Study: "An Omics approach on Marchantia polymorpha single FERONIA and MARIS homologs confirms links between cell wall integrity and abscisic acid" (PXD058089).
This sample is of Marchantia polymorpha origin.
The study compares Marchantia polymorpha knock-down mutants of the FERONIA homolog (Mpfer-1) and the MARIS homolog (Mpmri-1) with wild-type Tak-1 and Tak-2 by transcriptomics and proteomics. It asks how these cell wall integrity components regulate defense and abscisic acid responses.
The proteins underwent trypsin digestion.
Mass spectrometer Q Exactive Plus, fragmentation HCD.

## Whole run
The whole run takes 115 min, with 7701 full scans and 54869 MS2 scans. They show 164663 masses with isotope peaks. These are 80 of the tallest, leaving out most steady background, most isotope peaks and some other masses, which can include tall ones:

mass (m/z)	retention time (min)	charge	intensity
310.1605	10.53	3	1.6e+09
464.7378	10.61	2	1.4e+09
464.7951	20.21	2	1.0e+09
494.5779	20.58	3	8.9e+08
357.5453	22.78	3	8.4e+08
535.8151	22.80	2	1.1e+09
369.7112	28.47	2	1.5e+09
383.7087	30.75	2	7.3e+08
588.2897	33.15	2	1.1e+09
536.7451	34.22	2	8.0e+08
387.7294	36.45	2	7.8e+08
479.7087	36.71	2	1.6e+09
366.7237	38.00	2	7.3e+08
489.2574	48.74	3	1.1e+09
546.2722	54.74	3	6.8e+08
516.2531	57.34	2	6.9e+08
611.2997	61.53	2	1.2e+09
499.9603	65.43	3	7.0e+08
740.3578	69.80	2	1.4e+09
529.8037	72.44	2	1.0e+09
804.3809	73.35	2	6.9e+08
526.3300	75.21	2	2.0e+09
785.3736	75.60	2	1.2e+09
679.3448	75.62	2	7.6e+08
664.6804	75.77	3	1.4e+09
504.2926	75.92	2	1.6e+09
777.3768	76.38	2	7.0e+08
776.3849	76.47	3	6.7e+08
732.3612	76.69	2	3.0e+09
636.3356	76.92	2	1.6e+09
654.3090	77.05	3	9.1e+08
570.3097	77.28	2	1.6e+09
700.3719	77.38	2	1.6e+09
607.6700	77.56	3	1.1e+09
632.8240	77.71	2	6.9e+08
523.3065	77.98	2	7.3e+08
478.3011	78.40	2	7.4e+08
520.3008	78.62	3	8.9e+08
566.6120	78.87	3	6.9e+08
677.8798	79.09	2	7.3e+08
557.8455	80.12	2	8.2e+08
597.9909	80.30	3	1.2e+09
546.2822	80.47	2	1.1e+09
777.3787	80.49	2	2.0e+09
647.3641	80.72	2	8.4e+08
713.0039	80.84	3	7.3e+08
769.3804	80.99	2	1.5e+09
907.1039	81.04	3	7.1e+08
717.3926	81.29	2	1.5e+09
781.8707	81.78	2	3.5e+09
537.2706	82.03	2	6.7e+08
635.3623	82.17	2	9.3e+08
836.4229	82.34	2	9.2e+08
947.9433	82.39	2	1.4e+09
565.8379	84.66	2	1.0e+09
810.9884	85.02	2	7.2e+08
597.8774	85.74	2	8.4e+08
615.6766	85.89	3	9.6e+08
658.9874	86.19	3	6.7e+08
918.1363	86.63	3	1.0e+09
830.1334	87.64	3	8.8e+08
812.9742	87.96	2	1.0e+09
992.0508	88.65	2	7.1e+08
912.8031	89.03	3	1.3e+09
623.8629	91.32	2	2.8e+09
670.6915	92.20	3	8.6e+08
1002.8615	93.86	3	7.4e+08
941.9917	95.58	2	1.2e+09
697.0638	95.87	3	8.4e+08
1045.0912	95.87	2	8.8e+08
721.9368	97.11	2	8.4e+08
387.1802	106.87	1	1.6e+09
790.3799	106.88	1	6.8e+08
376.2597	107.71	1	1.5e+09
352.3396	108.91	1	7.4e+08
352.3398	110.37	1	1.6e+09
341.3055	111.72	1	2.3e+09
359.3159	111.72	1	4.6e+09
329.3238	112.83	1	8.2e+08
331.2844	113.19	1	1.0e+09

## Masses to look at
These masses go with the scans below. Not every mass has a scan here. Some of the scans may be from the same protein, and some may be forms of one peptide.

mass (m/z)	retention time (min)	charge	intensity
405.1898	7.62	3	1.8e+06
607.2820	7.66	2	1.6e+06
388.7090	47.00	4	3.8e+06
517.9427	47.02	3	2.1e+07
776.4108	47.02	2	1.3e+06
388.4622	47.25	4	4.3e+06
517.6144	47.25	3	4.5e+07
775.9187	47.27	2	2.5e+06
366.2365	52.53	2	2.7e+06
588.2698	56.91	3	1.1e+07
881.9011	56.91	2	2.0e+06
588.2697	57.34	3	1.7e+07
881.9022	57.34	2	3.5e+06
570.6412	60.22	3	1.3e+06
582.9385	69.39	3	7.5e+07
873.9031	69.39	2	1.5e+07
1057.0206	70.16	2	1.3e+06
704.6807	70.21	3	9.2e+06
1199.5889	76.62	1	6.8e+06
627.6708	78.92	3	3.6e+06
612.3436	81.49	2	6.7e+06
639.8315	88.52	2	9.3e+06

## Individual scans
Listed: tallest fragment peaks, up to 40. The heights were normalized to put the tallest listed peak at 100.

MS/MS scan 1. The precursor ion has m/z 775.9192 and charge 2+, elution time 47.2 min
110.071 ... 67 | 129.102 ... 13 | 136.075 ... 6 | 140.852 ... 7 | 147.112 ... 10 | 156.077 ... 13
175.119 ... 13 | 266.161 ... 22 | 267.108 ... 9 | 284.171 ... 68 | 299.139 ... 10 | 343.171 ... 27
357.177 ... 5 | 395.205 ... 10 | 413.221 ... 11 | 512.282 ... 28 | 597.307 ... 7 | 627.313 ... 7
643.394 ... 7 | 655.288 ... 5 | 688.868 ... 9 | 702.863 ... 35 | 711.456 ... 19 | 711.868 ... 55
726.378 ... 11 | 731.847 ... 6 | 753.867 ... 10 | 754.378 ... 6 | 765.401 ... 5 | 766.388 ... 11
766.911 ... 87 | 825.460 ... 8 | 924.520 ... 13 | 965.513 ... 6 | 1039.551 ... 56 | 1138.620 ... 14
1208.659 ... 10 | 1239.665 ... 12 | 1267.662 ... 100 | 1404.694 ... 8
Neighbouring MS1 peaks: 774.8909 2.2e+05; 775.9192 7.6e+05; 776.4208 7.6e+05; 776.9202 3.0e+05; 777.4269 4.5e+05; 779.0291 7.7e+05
Shortlist:
- RADIVNGVVDVEHK 0.99
Protein: Nucleosome assembly protein (Mp_6g17990, A0AAF6BT83)
Assigned peaks: 110.071 imm. H, 129.102 y(1)-H2O, 147.112 y(1), 266.161 y(2)-H2O, 267.108 internal EH, 284.171 y(2), 343.171 b(3), 395.205 y(3)-H2O, 512.282 y(4), 627.313 y(5), 702.863 b(13)++, 766.911 prec-H2O++, 825.460 b(8), 924.520 b(9), 1039.551 b(10), 1138.620 b(11), 1208.659 y(11), 1239.665 a(12), 1267.662 b(12)

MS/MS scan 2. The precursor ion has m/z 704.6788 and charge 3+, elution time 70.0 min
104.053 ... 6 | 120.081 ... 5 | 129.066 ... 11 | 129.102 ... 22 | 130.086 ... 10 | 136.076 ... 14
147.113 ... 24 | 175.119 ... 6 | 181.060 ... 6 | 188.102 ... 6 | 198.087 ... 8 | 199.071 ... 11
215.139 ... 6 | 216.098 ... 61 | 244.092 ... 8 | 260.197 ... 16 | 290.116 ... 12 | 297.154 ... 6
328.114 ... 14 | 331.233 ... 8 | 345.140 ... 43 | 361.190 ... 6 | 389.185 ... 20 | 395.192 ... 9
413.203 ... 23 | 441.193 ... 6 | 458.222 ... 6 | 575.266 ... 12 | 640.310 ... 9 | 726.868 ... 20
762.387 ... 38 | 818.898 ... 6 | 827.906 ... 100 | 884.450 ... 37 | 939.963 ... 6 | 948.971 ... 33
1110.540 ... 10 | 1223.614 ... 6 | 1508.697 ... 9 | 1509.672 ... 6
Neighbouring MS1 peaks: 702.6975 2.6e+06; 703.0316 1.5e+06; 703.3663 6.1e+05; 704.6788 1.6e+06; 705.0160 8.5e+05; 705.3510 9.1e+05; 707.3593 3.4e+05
Shortlist:
- TNEIMATQISERDEYALK 0.99
Protein: Nucleosome assembly protein (Mp_6g17990, A0AAF6BT83)
Assigned peaks: 104.053 imm. M, 129.102 y(1)-H2O, 130.086 y(1)-NH3, 136.076 imm. Y, 147.113 y(1), 188.102 a(2), 198.087 b(2)-H2O, 199.071 b(2)-NH3, 216.098 b(2), 244.092 internal NE, 260.197 y(2), 328.114 b(3)-NH3, 331.233 y(3), 345.140 b(3), 441.193 b(4)-NH3, 458.222 b(4), 726.868 y(12)++, 762.387 y(13)++, 818.898 y(14)-H2O++, 827.906 y(14)++, 884.450 y(15)++, 939.963 y(16)-H2O++, 948.971 y(16)++, 1110.540 y(9), 1223.614 y(10)

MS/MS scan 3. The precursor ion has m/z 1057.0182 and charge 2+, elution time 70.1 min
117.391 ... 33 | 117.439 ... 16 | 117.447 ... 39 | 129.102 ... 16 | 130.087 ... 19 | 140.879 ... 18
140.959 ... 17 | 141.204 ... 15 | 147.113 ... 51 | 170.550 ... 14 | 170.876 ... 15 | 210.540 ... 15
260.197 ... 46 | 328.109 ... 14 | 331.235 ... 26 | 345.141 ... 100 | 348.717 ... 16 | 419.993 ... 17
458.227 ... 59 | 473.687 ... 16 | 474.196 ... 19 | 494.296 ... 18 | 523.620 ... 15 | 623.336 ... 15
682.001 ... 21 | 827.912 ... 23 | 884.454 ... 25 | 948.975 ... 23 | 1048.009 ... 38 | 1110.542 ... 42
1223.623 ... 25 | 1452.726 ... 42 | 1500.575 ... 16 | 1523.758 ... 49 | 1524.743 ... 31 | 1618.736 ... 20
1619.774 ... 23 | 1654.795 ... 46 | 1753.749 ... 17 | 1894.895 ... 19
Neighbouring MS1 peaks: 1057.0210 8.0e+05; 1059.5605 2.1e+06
Shortlist:
- TNEIMATQISERDEYALK at M+1 0.99
Protein: Nucleosome assembly protein (Mp_6g17990, A0AAF6BT83)
Assigned peaks: 129.102 y(1)-H2O, 130.087 y(1)-NH3, 147.113 y(1), 260.197 y(2), 328.109 b(3)-NH3, 331.235 y(3), 345.141 b(3), 458.227 b(4), 494.296 y(4), 623.336 y(5), 827.912 y(14)++, 884.454 y(15)++, 948.975 y(16)++, 1048.009 prec-NH3++, 1110.542 y(9), 1223.623 y(10), 1452.726 y(12), 1523.758 y(13), 1618.736 b(14), 1654.795 y(14)

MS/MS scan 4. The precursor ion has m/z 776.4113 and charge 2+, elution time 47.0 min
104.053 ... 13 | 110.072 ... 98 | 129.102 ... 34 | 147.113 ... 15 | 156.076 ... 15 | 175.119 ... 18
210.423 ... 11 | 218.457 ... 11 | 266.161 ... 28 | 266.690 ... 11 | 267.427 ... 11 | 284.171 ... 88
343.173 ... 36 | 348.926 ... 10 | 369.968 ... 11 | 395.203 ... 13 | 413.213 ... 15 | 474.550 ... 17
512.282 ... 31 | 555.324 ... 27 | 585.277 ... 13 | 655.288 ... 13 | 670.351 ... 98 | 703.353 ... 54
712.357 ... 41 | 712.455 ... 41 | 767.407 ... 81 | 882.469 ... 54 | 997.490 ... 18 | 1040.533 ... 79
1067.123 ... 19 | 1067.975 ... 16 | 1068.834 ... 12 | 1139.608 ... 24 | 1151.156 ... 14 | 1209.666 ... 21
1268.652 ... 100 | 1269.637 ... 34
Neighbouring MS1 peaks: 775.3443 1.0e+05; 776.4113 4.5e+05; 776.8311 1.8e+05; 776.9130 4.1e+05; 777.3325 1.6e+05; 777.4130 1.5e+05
Compared with scan 1, the neutral mass is about 0.98 Da heavier. Shared peaks include that scan's b(3), y(1), y(2) and y(4). Shifted by that mass, divided by the ion's charge: that scan's b(10) to 1040.533, b(11) to 1139.608, b(12) to 1268.652, b(13)++ to 703.353, y(11) to 1209.666.
Shortlist:
- RADIVN(deam)GVVDVEHK 0.99
Protein: Nucleosome assembly protein (Mp_6g17990, A0AAF6BT83)
Assigned peaks: 110.072 imm. H, 129.102 y(1)-H2O, 147.113 y(1), 266.161 y(2)-H2O, 284.171 y(2), 343.173 b(3), 395.203 y(3)-H2O, 413.213 y(3), 512.282 y(4), 555.324 b(5), 670.351 b(6), 703.353 b(13)++, 767.407 prec-H2O++, 882.469 y(8), 997.490 y(9), 1040.533 b(10), 1139.608 b(11), 1209.666 y(11), 1268.652 b(12)

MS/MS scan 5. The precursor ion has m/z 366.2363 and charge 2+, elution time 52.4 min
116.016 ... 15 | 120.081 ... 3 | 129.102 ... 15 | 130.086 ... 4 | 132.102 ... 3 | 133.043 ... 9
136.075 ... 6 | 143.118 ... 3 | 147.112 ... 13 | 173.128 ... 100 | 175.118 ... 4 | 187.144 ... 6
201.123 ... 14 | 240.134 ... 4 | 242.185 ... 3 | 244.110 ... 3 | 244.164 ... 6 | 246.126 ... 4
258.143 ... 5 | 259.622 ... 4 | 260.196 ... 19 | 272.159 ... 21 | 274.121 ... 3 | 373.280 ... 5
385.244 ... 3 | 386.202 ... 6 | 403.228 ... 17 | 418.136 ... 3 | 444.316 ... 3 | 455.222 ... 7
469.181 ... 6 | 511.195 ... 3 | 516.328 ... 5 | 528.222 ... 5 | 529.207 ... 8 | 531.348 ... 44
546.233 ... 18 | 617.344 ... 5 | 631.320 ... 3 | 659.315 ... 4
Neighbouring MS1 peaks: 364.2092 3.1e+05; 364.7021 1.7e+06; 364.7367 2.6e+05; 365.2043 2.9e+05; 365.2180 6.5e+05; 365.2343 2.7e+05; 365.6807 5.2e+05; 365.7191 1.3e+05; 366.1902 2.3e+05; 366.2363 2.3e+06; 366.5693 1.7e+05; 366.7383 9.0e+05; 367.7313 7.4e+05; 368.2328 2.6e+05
Shortlist:
- SLSAILK 0.90
Protein: C3H1-type domain-containing protein (AXG93_3661s1340, A0A176VJI4)
Assigned peaks: 129.102 y(1)-H2O, 130.086 y(1)-NH3, 147.112 y(1), 173.128 a(2), 201.123 b(2), 242.185 y(2)-H2O, 260.196 y(2), 272.159 internal LSA, 373.280 y(3), 385.244 internal LSAI, 444.316 y(4), 531.348 y(5)

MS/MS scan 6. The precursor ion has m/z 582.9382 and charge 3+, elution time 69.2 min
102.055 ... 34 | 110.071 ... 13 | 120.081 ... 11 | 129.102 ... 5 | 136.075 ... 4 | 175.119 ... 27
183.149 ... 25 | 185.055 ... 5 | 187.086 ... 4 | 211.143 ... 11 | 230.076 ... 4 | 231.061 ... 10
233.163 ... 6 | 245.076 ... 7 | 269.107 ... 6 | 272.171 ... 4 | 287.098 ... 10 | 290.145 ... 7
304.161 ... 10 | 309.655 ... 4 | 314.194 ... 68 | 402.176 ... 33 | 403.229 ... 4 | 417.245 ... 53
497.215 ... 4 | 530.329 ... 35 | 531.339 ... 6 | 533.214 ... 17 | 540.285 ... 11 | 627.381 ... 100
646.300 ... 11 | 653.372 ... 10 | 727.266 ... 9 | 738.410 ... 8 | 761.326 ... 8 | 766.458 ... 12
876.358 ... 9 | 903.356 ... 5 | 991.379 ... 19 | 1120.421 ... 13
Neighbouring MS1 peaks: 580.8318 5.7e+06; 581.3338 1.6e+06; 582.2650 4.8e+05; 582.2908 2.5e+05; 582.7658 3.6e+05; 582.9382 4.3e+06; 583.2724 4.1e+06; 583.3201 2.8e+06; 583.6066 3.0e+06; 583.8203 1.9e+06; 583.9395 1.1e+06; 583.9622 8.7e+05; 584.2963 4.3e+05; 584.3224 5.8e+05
Shortlist:
- TYHMIDDDEPILER 0.99
Protein: Nucleosome assembly protein (Mp_6g17990, A0AAF6BT83)
Assigned peaks: 102.055 imm. E, 110.071 imm. H, 136.075 imm. Y, 175.119 y(1), 183.149 internal PI-CO, 211.143 internal PI, 231.061 internal DD, 245.076 internal DE, 269.107 internal HM, 304.161 y(2), 314.194 y(5)++, 402.176 b(3), 417.245 y(3), 497.215 internal HMID, 530.329 y(4), 533.214 b(4), 627.381 y(5), 646.300 b(5), 738.410 y(6)-H2O, 761.326 b(6), 876.358 b(7), 991.379 b(8), 1120.421 b(9)

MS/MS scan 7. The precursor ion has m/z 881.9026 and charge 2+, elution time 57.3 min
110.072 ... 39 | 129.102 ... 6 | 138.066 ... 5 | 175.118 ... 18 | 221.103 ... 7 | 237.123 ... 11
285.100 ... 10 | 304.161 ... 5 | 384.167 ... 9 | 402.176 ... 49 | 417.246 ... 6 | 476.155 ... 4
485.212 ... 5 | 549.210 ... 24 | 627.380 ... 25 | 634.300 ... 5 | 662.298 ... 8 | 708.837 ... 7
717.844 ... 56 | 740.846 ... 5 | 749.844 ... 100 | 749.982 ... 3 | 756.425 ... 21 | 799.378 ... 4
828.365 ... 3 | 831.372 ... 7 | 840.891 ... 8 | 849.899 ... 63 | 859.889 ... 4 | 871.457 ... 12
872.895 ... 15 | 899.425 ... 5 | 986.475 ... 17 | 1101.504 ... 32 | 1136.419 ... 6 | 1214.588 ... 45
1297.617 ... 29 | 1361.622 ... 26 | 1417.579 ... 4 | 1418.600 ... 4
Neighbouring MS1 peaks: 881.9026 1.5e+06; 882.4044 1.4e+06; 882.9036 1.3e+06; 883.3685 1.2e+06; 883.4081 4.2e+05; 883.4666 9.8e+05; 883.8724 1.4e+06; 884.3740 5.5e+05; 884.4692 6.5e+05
Compared with scan 6, the neutral mass is about 16.00 Da heavier. The peaks in common include scan 6's b(3), y(1), y(2), y(3) and y(5). Moved by the same mass: that scan's b(4) to 549.210, b(5) to 662.298, b(9) to 1136.419.
Shortlist:
- TYHM(ox)IDDDEPILER 0.99
Protein: Nucleosome assembly protein (Mp_6g17990, A0AAF6BT83)
Assigned peaks: 110.072 imm. H, 175.118 y(1), 237.123 a(2), 285.100 internal HM(ox), 304.161 y(2), 384.167 b(3)-H2O, 402.176 b(3), 417.246 y(3), 485.212 b(4)-CH4SO, 549.210 b(4), 627.380 y(5), 634.300 a(5), 662.298 b(5), 717.844 y(12)-CH4SO++, 740.846 y(12)-H2O++, 749.844 y(12)++, 756.425 y(6), 799.378 y(13)-CH4SO++, 831.372 y(13)++, 849.899 prec-CH4SO++, 871.457 y(7), 872.895 prec-H2O++, 986.475 y(8), 1101.504 y(9), 1136.419 b(9), 1214.588 y(10), 1297.617 y(11)-CH4SO, 1361.622 y(11)

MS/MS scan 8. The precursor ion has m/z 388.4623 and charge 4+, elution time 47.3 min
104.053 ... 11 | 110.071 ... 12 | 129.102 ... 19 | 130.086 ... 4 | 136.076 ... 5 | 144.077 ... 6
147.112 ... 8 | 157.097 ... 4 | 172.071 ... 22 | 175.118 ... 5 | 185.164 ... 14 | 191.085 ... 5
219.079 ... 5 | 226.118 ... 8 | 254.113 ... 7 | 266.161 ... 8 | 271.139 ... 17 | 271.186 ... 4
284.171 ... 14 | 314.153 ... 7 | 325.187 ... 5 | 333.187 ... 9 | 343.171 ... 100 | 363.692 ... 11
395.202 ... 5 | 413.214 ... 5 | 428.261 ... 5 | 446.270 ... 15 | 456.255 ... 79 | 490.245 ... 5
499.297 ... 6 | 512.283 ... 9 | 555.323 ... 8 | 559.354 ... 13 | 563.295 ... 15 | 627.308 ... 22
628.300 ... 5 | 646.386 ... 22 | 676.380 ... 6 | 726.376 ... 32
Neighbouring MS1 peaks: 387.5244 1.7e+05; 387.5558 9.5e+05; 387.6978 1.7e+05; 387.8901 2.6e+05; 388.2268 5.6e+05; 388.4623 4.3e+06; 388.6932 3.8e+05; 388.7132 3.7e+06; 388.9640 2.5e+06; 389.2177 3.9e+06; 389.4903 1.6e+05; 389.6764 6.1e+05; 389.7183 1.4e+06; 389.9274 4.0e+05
Same neutral mass as scan 1, at another charge and at about the same time. Shared peaks include that scan's b(3), y(1), y(2), y(4) and y(5).
Shortlist:
- RADIVNGVVDVEHK 0.99
Protein: Nucleosome assembly protein (Mp_6g17990, A0AAF6BT83)
Assigned peaks: 110.071 imm. H, 129.102 y(1)-H2O, 130.086 y(1)-NH3, 144.077 internal NG-CO, 147.112 y(1), 157.097 internal GV, 172.071 internal NG, 266.161 y(2)-H2O, 271.139 internal VNG, 284.171 y(2), 343.171 b(3), 395.202 y(3)-H2O, 413.214 y(3), 428.261 a(4), 456.255 b(4), 490.245 y(9)-NH3++, 512.283 y(4), 555.323 b(5), 627.308 y(5)

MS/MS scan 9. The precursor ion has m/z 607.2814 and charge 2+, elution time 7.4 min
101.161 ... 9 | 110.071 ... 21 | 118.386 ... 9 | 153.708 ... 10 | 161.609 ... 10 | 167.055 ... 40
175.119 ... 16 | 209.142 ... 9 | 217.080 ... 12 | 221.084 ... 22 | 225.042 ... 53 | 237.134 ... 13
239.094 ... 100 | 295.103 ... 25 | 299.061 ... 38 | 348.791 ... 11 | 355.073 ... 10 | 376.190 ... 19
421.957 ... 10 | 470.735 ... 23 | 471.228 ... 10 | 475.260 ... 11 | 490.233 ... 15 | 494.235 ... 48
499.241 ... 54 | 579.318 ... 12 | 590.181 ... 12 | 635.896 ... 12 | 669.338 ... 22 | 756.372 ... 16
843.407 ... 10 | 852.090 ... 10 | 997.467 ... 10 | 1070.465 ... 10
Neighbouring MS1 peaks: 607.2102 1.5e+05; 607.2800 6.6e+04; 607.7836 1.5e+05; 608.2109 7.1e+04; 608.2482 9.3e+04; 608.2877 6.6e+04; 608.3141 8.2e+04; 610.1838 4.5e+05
Shortlist:
- SEGPSSGHVGSGR 0.99
Protein: C3H1-type domain-containing protein (AXG93_3661s1340, A0A176VJI4)
Assigned peaks: 110.071 imm. H, 175.119 y(1), 217.080 b(2), 376.190 y(4), 470.735 y(10)++, 475.260 y(5), 490.233 y(11)-H2O++, 499.241 y(11)++, 669.338 y(7), 756.372 y(8), 843.407 y(9), 997.467 y(11)

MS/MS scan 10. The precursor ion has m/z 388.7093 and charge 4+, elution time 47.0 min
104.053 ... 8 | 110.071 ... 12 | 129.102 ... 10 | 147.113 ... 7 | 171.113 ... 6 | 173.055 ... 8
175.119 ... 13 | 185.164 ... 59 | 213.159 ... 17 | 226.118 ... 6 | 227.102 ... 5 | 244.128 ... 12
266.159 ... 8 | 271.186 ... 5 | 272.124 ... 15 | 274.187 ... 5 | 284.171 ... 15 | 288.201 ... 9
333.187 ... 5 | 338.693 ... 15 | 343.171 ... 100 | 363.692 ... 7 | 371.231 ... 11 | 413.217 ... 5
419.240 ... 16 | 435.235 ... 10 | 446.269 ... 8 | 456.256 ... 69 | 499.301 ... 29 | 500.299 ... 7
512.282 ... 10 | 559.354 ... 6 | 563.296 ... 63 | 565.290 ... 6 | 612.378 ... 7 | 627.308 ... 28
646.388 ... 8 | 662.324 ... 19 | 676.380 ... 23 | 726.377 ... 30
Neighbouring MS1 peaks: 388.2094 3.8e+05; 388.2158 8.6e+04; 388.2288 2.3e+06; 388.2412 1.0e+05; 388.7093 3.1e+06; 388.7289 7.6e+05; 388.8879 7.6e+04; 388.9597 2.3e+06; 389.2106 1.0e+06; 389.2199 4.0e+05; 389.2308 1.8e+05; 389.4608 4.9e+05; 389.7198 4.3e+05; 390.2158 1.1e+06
The same neutral mass as scan 4, at another charge and at about the same time. Recurring here: that scan's b(3), y(1), y(2), y(3) and y(4).
Shortlist:
- RADIVN(deam)GVVDVEHK 0.90
Protein: Nucleosome assembly protein (Mp_6g17990, A0AAF6BT83)
Assigned peaks: 110.071 imm. H, 129.102 y(1)-H2O, 147.113 y(1), 173.055 internal N(deam)G, 185.164 internal IV-CO, 213.159 internal IV, 266.159 y(2)-H2O, 272.124 internal VN(deam)G, 284.171 y(2), 343.171 b(3), 363.692 y(6)++, 413.217 y(3), 456.256 b(4), 512.282 y(4), 627.308 y(5), 726.377 y(6)

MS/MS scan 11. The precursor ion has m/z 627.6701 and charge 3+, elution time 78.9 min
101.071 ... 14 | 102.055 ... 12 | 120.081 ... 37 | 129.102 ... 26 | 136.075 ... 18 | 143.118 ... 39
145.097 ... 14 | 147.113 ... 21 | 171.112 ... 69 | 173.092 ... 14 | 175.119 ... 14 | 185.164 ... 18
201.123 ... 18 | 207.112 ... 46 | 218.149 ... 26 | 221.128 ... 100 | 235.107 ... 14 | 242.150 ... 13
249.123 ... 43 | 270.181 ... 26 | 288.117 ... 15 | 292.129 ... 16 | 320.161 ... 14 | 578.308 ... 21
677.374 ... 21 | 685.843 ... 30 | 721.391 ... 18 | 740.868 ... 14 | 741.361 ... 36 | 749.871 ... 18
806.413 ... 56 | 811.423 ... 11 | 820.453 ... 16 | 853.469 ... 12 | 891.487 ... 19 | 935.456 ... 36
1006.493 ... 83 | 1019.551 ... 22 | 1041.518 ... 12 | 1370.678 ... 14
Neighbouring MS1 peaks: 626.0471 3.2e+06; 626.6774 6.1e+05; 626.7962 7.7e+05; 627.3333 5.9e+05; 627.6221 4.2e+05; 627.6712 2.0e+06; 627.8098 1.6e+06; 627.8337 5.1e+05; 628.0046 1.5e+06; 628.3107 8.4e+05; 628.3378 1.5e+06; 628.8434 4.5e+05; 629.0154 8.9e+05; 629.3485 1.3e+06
Shortlist:
- VAVLQSLQ(deam)TEHDVLEAK 0.95
Protein: Nucleosome assembly protein (Mp_6g17990, A0AAF6BT83)
Assigned peaks: 101.071 imm. Q, 102.055 imm. E, 129.102 y(1)-H2O, 143.118 a(2), 147.113 y(1), 171.112 b(2), 201.123 y(2)-NH3, 218.149 y(2), 270.181 b(3), 685.843 y(12)++, 740.868 y(13)-H2O++, 741.361 y(13)-NH3++, 749.871 y(13)++, 806.413 y(14)++, 811.423 y(7), 1041.518 y(9), 1370.678 y(12)

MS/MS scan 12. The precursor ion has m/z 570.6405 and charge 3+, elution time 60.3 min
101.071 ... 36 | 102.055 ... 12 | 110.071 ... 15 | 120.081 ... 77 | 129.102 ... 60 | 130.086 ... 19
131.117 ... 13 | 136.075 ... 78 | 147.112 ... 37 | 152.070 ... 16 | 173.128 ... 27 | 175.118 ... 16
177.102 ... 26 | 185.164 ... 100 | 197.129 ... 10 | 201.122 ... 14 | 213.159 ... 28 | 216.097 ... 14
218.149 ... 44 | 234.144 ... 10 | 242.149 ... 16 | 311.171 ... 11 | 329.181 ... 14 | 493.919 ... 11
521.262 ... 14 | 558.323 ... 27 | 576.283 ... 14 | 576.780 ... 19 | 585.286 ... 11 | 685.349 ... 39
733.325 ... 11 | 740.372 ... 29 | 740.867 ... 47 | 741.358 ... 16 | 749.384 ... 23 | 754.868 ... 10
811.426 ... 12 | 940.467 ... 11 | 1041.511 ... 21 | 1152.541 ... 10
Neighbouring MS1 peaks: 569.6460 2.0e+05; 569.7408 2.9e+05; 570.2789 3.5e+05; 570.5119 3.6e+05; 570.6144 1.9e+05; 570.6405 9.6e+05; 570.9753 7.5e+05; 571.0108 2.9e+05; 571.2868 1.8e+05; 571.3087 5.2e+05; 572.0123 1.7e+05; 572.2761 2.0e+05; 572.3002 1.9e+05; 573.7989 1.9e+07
Compared with scan 11, this peptide measures about 171.09 Da lighter. Shared peaks include that scan's y(1), y(2), y(7) and y(9).
Shortlist:
- VLQSLQTEHDVLEAK 0.99
Protein: Nucleosome assembly protein (Mp_6g17990, A0AAF6BT83)
Assigned peaks: 101.071 imm. Q, 102.055 imm. E, 110.071 imm. H, 129.102 y(1)-H2O, 130.086 y(1)-NH3, 147.112 y(1), 185.164 a(2), 201.122 y(2)-NH3, 213.159 b(2), 216.097 internal QS, 218.149 y(2), 242.149 internal LQ, 329.181 y(3)-H2O, 521.262 y(9)++, 576.283 b(10)++, 576.780 y(10)-NH3++, 585.286 y(10)++, 685.349 y(12)++, 740.372 y(13)-H2O++, 740.867 y(13)-NH3++, 749.384 y(13)++, 811.426 y(7), 940.467 y(8), 1041.511 y(9), 1152.541 y(10)-NH3

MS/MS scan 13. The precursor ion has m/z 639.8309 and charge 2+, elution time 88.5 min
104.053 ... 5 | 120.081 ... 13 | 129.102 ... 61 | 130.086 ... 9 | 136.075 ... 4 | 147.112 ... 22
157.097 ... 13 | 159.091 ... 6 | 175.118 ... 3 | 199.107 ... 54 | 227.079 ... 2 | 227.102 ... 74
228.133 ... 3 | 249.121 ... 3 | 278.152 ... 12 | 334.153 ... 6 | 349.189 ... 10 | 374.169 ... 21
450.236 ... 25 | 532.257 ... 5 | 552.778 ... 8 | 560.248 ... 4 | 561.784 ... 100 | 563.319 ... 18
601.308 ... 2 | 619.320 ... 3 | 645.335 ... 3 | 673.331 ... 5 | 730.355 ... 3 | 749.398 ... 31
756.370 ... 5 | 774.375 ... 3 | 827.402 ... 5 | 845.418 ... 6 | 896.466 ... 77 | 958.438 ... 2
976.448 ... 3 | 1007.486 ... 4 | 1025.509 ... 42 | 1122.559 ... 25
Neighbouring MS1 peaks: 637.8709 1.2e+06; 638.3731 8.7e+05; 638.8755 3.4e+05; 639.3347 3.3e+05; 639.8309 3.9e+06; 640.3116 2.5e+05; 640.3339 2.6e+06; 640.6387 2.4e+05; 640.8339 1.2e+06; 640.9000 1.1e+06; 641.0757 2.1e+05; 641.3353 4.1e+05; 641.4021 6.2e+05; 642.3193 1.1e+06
Shortlist:
- GVPEFWLTAMK 0.99
Protein: Nucleosome assembly protein (Mp_6g17990, A0AAF6BT83)
Assigned peaks: 104.053 imm. M, 120.081 imm. F, 129.102 a(2), 130.086 y(1)-NH3, 147.112 y(1), 157.097 b(2), 159.091 imm. W, 199.107 internal PE-CO, 227.102 internal PE, 278.152 y(2), 334.153 internal FW, 349.189 y(3), 374.169 internal PEF, 450.236 y(4), 552.778 y(9)-H2O++, 560.248 internal PEFW, 561.784 y(9)++, 563.319 y(5), 673.331 internal PEFWL, 749.398 y(6), 774.375 internal PEFWLT, 896.466 y(7), 1025.509 y(8), 1122.559 y(9)

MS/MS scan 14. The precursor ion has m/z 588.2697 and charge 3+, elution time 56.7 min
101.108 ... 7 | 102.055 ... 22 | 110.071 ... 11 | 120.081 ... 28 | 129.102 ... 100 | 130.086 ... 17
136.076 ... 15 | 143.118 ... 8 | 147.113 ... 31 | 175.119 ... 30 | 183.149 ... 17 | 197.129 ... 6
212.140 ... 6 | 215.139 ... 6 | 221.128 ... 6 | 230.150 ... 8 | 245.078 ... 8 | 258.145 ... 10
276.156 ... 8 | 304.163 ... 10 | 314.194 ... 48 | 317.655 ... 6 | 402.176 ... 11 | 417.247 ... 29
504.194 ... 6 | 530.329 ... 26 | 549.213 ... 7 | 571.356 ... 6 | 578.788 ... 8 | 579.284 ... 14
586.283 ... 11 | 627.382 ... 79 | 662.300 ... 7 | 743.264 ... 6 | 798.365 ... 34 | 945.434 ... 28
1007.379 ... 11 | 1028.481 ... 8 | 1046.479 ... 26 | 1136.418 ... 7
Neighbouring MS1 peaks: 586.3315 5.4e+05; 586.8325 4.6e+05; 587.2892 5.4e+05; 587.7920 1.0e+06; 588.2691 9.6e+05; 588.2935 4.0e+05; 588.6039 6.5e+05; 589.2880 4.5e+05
The same neutral mass as scan 7, at another charge. Recurring here: scan 7's b(3), b(4), b(5), b(9), y(1), y(2), y(3) and y(5).
Shortlist:
- TYHM(ox)IDDDEPILER 0.99
Protein: Nucleosome assembly protein (Mp_6g17990, A0AAF6BT83)
Assigned peaks: 102.055 imm. E, 110.071 imm. H, 136.076 imm. Y, 175.119 y(1), 245.078 internal DE, 304.163 y(2), 314.194 y(5)++, 402.176 b(3), 417.247 y(3), 504.194 b(8)++, 530.329 y(4), 549.213 b(4), 627.382 y(5), 662.300 b(5), 1007.379 b(8), 1136.418 b(9)

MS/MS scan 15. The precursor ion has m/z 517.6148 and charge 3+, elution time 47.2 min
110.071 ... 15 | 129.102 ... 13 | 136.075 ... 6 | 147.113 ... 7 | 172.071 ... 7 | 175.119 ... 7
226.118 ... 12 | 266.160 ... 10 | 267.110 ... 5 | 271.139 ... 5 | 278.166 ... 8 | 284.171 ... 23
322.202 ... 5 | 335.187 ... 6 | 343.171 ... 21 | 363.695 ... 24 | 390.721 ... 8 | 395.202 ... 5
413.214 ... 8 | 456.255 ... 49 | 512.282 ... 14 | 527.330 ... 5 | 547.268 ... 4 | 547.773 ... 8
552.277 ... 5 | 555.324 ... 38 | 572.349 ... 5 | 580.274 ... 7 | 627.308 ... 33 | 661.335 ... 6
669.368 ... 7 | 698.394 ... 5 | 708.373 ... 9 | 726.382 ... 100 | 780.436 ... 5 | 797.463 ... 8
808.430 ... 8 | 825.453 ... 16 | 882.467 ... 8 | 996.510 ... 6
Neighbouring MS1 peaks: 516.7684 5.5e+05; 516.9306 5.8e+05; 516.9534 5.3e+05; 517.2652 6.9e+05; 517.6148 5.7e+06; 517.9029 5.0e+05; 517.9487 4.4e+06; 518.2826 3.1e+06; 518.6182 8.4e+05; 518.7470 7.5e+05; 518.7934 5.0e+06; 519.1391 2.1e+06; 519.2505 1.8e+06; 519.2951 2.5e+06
The same neutral mass as scan 1, at another charge and at about the same time. Recurring here: that scan's b(3), b(8), y(1), y(2), y(4) and y(5).
Shortlist:
- RADIVNGVVDVEHK 0.99
Protein: Nucleosome assembly protein (Mp_6g17990, A0AAF6BT83)
Assigned peaks: 110.071 imm. H, 129.102 y(1)-H2O, 147.113 y(1), 172.071 internal NG, 266.160 y(2)-H2O, 267.110 internal EH, 271.139 internal VNG, 278.166 b(5)++, 284.171 y(2), 335.187 b(6)++, 343.171 b(3), 363.695 b(7)++, 395.202 y(3)-H2O, 413.214 y(3), 456.255 b(4), 512.282 y(4), 527.330 a(5), 555.324 b(5), 627.308 y(5), 669.368 b(6), 698.394 a(7), 708.373 b(7)-H2O, 726.382 b(7), 797.463 a(8), 808.430 b(8)-NH3, 825.453 b(8), 882.467 y(8), 996.510 y(9)

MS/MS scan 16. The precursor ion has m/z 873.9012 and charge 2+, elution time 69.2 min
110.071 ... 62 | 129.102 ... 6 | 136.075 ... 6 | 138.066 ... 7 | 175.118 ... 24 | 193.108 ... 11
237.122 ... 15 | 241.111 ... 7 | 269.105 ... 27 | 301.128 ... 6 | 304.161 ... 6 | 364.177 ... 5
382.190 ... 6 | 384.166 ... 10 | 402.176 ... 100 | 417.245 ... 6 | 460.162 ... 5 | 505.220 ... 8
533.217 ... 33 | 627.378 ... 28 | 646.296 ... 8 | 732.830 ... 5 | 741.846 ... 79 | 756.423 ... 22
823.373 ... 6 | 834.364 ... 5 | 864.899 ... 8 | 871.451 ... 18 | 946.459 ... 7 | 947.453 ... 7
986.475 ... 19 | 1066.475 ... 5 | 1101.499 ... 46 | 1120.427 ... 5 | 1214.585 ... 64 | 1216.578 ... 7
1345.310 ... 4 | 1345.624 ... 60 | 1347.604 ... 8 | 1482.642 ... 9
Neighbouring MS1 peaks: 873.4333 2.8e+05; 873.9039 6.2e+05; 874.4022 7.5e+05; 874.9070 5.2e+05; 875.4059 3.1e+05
The same neutral mass as scan 6, in a different charge state and at about the same time. Shared peaks include scan 6's b(3), b(4), b(5), b(9), y(1), y(2), y(3) and y(5).
Shortlist:
- TYHMIDDDEPILER 0.99
Protein: Nucleosome assembly protein (Mp_6g17990, A0AAF6BT83)
Assigned peaks: 110.071 imm. H, 136.075 imm. Y, 175.118 y(1), 237.122 a(2), 241.111 internal HM-CO, 269.105 internal HM, 301.128 internal YH, 304.161 y(2), 382.190 internal HMI, 384.166 b(3)-H2O, 402.176 b(3), 417.245 y(3), 505.220 a(4), 533.217 b(4), 627.378 y(5), 646.296 b(5), 741.846 y(12)++, 756.423 y(6), 823.373 y(13)++, 864.899 prec-H2O++, 871.451 y(7), 986.475 y(8), 1101.499 y(9), 1120.427 b(9), 1214.585 y(10), 1345.624 y(11)

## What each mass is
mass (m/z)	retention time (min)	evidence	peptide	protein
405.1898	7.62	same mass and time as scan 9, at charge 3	SEGPSSGHVGSGR	C3H1-type domain-containing protein (A0A176VJI4)
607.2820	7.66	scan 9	SEGPSSGHVGSGR	C3H1-type domain-containing protein (A0A176VJI4)
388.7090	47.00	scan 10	RADIVN(deam)GVVDVEHK	Nucleosome assembly protein (A0AAF6BT83)
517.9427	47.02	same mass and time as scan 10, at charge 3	RADIVN(deam)GVVDVEHK	Nucleosome assembly protein (A0AAF6BT83)
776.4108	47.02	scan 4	RADIVN(deam)GVVDVEHK	Nucleosome assembly protein (A0AAF6BT83)
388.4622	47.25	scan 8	RADIVNGVVDVEHK	Nucleosome assembly protein (A0AAF6BT83)
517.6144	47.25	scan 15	RADIVNGVVDVEHK	Nucleosome assembly protein (A0AAF6BT83)
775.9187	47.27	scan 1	RADIVNGVVDVEHK	Nucleosome assembly protein (A0AAF6BT83)
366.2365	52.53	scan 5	SLSAILK	C3H1-type domain-containing protein (A0A176VJI4)
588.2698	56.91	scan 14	TYHM(ox)IDDDEPILER	Nucleosome assembly protein (A0AAF6BT83)
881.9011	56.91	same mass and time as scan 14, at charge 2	TYHM(ox)IDDDEPILER	Nucleosome assembly protein (A0AAF6BT83)
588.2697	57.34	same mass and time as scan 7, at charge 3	TYHM(ox)IDDDEPILER	Nucleosome assembly protein (A0AAF6BT83)
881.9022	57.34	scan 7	TYHM(ox)IDDDEPILER	Nucleosome assembly protein (A0AAF6BT83)
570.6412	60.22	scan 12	VLQSLQTEHDVLEAK	Nucleosome assembly protein (A0AAF6BT83)
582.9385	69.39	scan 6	TYHMIDDDEPILER	Nucleosome assembly protein (A0AAF6BT83)
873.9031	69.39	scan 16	TYHMIDDDEPILER	Nucleosome assembly protein (A0AAF6BT83)
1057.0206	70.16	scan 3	TNEIMATQISERDEYALK at M+1	Nucleosome assembly protein (A0AAF6BT83)
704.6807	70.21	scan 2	TNEIMATQISERDEYALK	Nucleosome assembly protein (A0AAF6BT83)
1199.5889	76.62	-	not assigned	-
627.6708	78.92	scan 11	VAVLQSLQ(deam)TEHDVLEAK	Nucleosome assembly protein (A0AAF6BT83)
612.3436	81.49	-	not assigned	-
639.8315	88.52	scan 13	GVPEFWLTAMK	Nucleosome assembly protein (A0AAF6BT83)

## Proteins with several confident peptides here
- Scans 1, 2, 3, 4, 6, 7, 8, 10, 11, 12, 13, 14, 15 and 16: 6 peptides of Nucleosome assembly protein (Mp_6g17990, A0AAF6BT83). These scans cover residues 66-82, 105-118, 150-178 and 214-227 of its 400 residues.
- Scans 5 and 9: 2 peptides of C3H1-type domain-containing protein (AXG93_3661s1340, A0A176VJI4). These scans cover residues 182-194 and 615-621 of its 803 residues.